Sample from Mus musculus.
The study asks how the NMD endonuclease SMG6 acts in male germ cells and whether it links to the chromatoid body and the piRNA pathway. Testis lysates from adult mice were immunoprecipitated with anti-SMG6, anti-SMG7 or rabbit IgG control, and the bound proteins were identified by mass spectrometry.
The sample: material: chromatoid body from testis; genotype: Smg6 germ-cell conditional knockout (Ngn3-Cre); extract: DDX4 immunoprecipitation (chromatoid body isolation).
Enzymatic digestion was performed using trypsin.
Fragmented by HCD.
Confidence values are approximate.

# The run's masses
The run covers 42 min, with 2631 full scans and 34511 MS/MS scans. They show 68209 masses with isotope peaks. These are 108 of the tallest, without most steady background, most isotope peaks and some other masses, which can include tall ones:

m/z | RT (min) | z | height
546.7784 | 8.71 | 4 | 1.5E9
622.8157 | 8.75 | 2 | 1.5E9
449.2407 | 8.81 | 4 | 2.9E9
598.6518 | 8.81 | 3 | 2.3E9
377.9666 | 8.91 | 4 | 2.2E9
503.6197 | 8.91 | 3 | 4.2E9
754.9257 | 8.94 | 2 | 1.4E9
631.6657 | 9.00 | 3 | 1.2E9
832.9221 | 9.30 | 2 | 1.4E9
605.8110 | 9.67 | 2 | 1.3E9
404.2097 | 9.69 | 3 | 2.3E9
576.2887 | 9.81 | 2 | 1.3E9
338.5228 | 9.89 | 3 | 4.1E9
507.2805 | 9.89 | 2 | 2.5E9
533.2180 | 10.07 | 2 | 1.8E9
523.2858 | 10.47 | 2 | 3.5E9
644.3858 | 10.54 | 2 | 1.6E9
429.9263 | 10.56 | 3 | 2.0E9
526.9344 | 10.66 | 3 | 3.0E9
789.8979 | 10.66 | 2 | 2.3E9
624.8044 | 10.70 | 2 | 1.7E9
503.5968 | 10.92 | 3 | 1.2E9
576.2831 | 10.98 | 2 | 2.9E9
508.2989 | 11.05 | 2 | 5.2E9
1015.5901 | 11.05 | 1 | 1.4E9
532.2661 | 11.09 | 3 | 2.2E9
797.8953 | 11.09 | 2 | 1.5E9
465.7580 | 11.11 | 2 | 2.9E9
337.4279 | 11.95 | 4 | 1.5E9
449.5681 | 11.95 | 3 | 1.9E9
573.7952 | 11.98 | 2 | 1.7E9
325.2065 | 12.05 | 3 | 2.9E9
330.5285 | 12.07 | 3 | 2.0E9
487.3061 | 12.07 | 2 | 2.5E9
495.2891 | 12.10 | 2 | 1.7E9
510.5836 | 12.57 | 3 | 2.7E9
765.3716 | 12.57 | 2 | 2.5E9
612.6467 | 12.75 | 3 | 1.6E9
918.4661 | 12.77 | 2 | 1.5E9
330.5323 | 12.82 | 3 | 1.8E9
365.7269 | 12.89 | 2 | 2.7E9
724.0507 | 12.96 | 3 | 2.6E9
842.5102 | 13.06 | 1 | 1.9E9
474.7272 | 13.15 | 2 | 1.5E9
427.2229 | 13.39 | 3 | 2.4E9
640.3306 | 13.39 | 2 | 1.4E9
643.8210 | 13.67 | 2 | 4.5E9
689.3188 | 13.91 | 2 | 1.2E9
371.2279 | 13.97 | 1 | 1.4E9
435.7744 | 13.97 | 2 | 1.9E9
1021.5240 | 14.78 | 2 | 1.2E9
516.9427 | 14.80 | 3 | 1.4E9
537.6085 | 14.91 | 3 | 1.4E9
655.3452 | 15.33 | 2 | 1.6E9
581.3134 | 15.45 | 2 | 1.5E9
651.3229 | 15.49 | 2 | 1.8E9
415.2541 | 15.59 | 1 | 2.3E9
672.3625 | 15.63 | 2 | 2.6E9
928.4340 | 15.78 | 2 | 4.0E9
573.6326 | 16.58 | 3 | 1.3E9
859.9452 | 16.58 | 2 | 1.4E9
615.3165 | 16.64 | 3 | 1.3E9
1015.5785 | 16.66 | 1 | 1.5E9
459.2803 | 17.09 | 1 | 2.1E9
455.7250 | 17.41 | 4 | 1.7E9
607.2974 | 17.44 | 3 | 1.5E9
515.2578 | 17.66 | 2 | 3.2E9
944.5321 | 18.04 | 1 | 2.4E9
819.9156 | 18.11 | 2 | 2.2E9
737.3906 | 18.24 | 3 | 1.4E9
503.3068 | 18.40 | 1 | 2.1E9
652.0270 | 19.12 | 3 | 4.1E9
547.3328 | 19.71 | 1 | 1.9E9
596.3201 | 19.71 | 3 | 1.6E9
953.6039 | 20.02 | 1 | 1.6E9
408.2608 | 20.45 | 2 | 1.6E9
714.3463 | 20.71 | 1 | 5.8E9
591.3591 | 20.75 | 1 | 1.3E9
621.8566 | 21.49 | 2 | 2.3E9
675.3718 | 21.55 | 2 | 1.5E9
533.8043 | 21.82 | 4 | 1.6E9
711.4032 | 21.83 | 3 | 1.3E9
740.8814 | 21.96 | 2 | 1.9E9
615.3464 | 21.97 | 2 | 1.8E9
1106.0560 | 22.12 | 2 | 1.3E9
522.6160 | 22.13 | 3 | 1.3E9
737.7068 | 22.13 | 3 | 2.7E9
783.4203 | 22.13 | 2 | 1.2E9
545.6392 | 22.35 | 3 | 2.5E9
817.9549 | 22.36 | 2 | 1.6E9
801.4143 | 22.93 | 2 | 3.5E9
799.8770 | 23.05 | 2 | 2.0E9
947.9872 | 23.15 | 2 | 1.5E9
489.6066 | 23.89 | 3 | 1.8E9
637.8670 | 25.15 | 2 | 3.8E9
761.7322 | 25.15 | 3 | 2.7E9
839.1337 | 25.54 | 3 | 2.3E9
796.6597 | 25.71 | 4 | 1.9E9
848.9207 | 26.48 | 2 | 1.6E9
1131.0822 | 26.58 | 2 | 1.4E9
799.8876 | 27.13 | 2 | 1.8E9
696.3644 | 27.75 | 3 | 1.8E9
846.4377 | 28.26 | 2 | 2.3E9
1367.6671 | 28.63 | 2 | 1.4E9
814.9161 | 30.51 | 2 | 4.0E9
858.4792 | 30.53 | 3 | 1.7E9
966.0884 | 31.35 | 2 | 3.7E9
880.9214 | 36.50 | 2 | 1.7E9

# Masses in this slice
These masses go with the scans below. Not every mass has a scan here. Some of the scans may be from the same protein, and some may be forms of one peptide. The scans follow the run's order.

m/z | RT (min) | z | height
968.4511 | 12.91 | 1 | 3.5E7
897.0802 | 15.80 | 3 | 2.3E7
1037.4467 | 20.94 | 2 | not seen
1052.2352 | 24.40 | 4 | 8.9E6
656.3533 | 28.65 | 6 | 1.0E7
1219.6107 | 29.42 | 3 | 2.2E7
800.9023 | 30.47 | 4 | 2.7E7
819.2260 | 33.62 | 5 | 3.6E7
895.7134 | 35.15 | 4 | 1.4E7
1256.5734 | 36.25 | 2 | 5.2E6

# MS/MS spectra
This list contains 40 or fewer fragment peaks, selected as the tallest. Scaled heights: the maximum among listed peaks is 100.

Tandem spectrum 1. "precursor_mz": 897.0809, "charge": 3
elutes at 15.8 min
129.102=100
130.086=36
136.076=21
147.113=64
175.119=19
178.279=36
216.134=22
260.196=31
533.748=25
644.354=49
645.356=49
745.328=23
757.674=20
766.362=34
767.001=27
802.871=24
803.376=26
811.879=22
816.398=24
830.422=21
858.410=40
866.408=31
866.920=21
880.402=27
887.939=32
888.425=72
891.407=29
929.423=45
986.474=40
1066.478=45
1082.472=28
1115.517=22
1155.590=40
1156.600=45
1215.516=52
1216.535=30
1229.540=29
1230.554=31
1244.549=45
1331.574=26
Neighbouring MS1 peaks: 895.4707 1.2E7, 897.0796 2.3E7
Peptide: GLREEC[Carbamidomethyl]LQEESKYHYTNC[Carbamidomethyl]MIK picked at isotope +1
Estimated probability: 99%
Alternatives: n/a
From: Intraflagellar transport protein 81 homolog (Ift81, O35594)
Explained peaks: y1-H2O (129.102) | y1-NH3 (130.086) | Imm-Y (136.076) | y1 (147.113) | int. SK (216.134) | y2 (260.196) | y8(2+) (533.748) | b6 (745.328) | y6 (766.362) | b13-H2O(2+) (802.871) | b13-NH3(2+) (803.376) | b13(2+) (811.879) | a7 (830.422) | b7 (858.410) | b14(2+) (880.402) | y7 (929.423) | b8 (986.474) | y8 (1066.478) | b9 (1115.517) | y9 (1229.540) | y9 isotope (1230.554) | b10 (1244.549) | b11 (1331.574)

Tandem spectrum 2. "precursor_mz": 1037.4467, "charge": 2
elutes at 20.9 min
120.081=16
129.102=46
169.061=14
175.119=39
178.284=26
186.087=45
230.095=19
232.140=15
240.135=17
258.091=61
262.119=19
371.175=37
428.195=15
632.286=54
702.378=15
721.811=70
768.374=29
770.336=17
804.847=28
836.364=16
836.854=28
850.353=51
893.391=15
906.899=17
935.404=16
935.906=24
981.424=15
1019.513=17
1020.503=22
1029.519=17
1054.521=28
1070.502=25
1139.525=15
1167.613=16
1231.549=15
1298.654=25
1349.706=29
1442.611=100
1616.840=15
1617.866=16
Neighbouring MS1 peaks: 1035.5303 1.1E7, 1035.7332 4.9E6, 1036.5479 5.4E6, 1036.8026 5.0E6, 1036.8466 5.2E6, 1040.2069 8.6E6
Peptide: GQFESHLRDC[Carbamidomethyl]PDPC[Carbamidomethyl]IGW
Estimated probability: 90%
Alternatives: n/a
From: Acid ceramidase (Asah1, Q9WV54)
Explained peaks: Imm-F (120.081) | b2-NH3 (169.061) | b2 (186.087) | int. C[Carbamidomethyl]P-CO (230.095) | int. C[Carbamidomethyl]P (258.091) | y2 (262.119) | int. PC[Carbamidomethyl]I (371.175) | int. PC[Carbamidomethyl]IG (428.195) | y5 (632.286) | b12(2+) (721.811) | b13(2+) (770.336) | b14(2+) (850.353) | b15(2+) (906.899) | b16(2+) (935.404) | y15-H2O(2+) (935.906) | b9 (1070.502) | b12 (1442.611)

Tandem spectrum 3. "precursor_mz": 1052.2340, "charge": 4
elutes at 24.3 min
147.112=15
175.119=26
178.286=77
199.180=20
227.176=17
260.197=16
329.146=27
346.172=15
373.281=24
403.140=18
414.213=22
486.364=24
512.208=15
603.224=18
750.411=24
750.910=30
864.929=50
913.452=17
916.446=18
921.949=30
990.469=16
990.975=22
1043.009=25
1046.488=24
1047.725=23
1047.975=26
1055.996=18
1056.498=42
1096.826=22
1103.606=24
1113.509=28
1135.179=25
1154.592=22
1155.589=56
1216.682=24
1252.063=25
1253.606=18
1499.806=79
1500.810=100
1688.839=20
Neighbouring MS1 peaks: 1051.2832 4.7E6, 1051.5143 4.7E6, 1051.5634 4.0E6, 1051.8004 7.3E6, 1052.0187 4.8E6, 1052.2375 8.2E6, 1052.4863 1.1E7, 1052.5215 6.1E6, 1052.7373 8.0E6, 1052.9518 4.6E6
Peptide: ILSAC[Carbamidomethyl]EKNPTDAC[Carbamidomethyl]QLNYDMHNPFDIC[Carbamidomethyl]AASYRPIYR picked at isotope +2
Estimated probability: 70%
Alternatives: ILSAC[Carbamidomethyl]EKN[Deamidated]PTDAC[Carbamidomethyl]QLNYDMHNPFDIC[Carbamidomethyl]AASYRPIYR picked at isotope +1 - 10%; ILSAC[Carbamidomethyl]EKNPTDAC[Carbamidomethyl]Q[Deamidated]LNYDMHNPFDIC[Carbamidomethyl]AASYRPIYR picked at isotope +1 - 5%; another sequence or form - 15%
From: Coatomer subunit alpha (Copa, Q8CIE6)
Explained peaks, taking the likeliest candidate: y1 (175.119) | a2 (199.180) | b2 (227.176) | y14(2+) (864.929) | b8 (916.446) | y15(2+) (921.949) | y16(2+) (990.469) | y16(2+) isotope (990.975) | y17(2+) (1055.996) | y17(2+) isotope (1056.498) | y27(3+) (1096.826) | y18(2+) (1113.509) | y20(2+) (1252.063)

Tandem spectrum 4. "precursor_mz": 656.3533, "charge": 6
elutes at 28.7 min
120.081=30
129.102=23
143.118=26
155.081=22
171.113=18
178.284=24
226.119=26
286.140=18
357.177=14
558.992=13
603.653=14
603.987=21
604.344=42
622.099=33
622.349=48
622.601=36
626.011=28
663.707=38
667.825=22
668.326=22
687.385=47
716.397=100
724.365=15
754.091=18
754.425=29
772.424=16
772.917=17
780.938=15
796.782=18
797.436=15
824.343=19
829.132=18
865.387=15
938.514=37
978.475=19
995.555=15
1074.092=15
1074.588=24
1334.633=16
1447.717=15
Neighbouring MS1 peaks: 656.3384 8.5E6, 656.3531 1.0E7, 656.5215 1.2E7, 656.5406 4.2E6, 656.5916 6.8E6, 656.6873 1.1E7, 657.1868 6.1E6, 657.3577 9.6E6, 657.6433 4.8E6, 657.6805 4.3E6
Peptide: unassigned
Part of the spectrum fits: VADALANAAGHLDDLPGALSALSDLHAHKLRVDPVNFK, charge 6, m/z 656.19; its peaks: b2 (171.113) | b3 (286.140) | b4 (357.177) | y5 (604.344) | b14 (1334.633) | b15 (1447.717)

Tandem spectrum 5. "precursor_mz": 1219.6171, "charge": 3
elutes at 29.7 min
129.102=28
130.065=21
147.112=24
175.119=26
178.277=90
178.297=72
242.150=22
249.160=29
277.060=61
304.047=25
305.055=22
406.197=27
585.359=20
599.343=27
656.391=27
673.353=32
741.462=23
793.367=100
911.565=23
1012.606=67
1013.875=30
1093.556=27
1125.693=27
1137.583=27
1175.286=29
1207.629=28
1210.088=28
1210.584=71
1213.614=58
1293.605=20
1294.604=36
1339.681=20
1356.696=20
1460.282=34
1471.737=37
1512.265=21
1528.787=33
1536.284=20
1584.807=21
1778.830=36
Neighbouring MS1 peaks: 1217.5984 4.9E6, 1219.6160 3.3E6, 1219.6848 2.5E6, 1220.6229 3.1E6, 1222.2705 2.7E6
Peptide: LYELDGLREGPIDLGAC[Carbamidomethyl]N[Deamidated]QDDWITAVRPVIEK
Estimated probability: 50%
Alternatives: LYELDGLREGPIDLGAC[Carbamidomethyl]NQ[Deamidated]DDWITAVRPVIEK - 30%; another sequence or form - 20%
From: Ubiquitin carboxyl-terminal hydrolase isozyme L5 (Uchl5, Q9WUP7)
Explained peaks, taking the likeliest candidate: y1-H2O (129.102) | y1 (147.112) | int. LGA (242.150) | a2 (249.160) | b3 (406.197) | y5 (585.359) | y11(2+) (656.391) | y6 (741.462) | y8 (911.565) | y9 (1012.606) | y19(2+) (1093.556) | y10 (1125.693) | precursor-H2O(3+) (1213.614) | b12-NH3 (1339.681) | b12 (1356.696) | b13 (1471.737) | y27(2+) (1512.265) | b14 (1584.807)

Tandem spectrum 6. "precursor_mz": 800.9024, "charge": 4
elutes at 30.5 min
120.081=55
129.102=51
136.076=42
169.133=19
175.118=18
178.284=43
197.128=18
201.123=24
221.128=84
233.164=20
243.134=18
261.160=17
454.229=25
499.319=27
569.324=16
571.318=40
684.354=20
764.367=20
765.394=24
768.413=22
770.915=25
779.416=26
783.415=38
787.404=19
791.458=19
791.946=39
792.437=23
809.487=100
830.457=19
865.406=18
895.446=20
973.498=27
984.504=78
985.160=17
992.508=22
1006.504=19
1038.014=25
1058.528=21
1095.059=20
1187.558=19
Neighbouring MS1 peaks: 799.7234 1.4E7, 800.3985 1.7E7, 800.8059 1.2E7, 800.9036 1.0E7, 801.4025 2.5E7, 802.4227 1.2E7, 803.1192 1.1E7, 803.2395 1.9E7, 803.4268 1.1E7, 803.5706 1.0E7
Peptide: no confident match

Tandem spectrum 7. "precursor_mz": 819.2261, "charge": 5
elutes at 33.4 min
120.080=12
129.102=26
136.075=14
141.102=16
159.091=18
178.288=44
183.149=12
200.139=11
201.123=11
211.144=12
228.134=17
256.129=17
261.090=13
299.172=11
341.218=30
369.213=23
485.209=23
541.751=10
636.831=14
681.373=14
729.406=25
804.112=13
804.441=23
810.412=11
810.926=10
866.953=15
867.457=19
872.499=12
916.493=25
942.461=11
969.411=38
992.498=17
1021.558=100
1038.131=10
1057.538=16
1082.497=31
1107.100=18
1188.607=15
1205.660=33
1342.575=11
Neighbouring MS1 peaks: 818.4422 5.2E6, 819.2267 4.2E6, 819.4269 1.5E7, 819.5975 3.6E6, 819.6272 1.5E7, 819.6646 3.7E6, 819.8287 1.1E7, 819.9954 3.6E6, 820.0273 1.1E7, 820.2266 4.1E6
Peptide: HLEGMSDQAIMELNLPTGIPIVYELDQNLKPTKPMR
Estimated probability: 60%
Alternatives: another sequence or form - 40%
From: Phosphoglycerate mutase 2 (Pgam2, O70250), if the peptide is right
Explained peaks: Imm-Y (136.075) | int. LP-CO (183.149) | int. LN-CO (200.139) | int. LP (211.144) | int. LN (228.134) | int. PTG (256.129) | int. ME (261.090) | int. LNL (341.218) | int. LPTG (369.213) | b9(2+) (485.209) | b10(2+) (541.751) | y17(3+) (681.373) | y6 (729.406) | y21(3+) (804.112) | y21(3+) isotope (804.441) | y14(2+) (866.953) | y14(2+) isotope (867.457) | y15(2+) (916.493) | b9 (969.411) | y17(2+) (1021.558) | b10 (1082.497) | y21(2+) (1205.660) | b12 (1342.575)

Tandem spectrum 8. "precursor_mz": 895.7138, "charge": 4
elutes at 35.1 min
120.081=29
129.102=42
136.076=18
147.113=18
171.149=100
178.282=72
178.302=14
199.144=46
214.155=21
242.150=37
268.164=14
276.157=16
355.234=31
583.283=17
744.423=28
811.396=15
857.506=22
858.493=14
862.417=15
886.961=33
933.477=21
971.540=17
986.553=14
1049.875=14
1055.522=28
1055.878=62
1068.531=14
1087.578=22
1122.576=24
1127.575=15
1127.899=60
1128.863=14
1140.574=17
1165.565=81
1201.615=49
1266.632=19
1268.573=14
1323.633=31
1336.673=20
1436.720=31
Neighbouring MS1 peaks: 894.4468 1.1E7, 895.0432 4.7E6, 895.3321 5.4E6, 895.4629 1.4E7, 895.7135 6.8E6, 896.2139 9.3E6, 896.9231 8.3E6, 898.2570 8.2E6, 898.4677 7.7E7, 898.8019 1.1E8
Peptide: VVSEPAMGHSDLLELETKVNEVNTEINQLIEK picked at isotope +1
Estimated probability: 80%
Alternatives: another sequence or form - 20%
From: Intraflagellar transport protein 81 homolog (Ift81, O35594), if the peptide is right
Explained peaks: y1-H2O (129.102) | y1 (147.113) | a2 (171.149) | b2 (199.144) | b3-H2O (268.164) | y2 (276.157) | int. QLI (355.234) | y6 (744.423) | y7 (857.506) | y8 (986.553) | y28(3+) (1055.522) | y9 (1087.578) | y30(3+) (1127.575) | b13 (1336.673)

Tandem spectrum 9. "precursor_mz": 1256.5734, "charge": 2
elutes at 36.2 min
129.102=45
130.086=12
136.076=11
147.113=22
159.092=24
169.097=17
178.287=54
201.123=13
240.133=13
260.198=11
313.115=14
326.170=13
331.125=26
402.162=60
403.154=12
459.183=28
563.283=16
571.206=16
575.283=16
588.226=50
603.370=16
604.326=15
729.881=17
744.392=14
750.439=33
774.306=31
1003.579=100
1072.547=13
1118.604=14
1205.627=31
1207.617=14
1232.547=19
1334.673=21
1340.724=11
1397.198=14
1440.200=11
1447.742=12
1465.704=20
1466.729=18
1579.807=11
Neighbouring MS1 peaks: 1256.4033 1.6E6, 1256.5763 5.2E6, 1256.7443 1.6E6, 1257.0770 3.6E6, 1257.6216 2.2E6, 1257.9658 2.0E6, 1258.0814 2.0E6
Peptide: [Acetyl]-SSNAGEWC[Carbamidomethyl]LMESDPGVFTELIK
Estimated probability: 99%
Alternatives: n/a
From: Ubiquitin carboxyl-terminal hydrolase isozyme L5 (Uchl5, Q9WUP7)
Explained peaks: y1-H2O (129.102) | y1-NH3 (130.086) | y1 (147.113) | Imm-W (159.092) | y2 (260.198) | b3-H2O (313.115) | b3 (331.125) | b4 (402.162) | b5 (459.183) | b6-NH3 (571.206) | b6 (588.226) | y5 (603.370) | y6 (750.439) | b7 (774.306) | y9 (1003.579) | y10 (1118.604) | y11 (1205.627) | y12 (1334.673) | y13 (1465.704)

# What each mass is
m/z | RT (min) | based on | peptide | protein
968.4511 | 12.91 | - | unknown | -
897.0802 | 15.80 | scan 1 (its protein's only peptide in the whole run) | GLREEC[Carbamidomethyl]LQEESKYHYTNC[Carbamidomethyl]MIK picked at isotope +1 | Ift81 (rests on one peptide)
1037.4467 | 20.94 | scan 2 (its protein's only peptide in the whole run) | GQFESHLRDC[Carbamidomethyl]PDPC[Carbamidomethyl]IGW | Asah1 (rests on one peptide)
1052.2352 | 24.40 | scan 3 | ILSAC[Carbamidomethyl]EKNPTDAC[Carbamidomethyl]QLNYDMHNPFDIC[Carbamidomethyl]AASYRPIYR picked at isotope +2 (uncertain) | Copa
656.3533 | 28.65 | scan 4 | unknown | -
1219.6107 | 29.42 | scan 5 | LYELDGLREGPIDLGAC[Carbamidomethyl]N[Deamidated]QDDWITAVRPVIEK (site uncertain) | Uchl5
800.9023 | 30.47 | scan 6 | unknown | -
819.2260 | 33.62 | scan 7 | HLEGMSDQAIMELNLPTGIPIVYELDQNLKPTKPMR (uncertain) | Pgam2, if the peptide is right
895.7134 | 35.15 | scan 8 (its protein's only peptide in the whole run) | VVSEPAMGHSDLLELETKVNEVNTEINQLIEK picked at isotope +1 (uncertain) | Ift81, if the peptide is right (rests on one peptide)
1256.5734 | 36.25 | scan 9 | [Acetyl]-SSNAGEWC[Carbamidomethyl]LMESDPGVFTELIK | Uchl5

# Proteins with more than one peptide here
- Scans 5 and 9: 2 peptides of Ubiquitin carboxyl-terminal hydrolase isozyme L5 (Uchl5, Q9WUP7). These scans cover residues 2-23 and 175-206 of its 329 residues.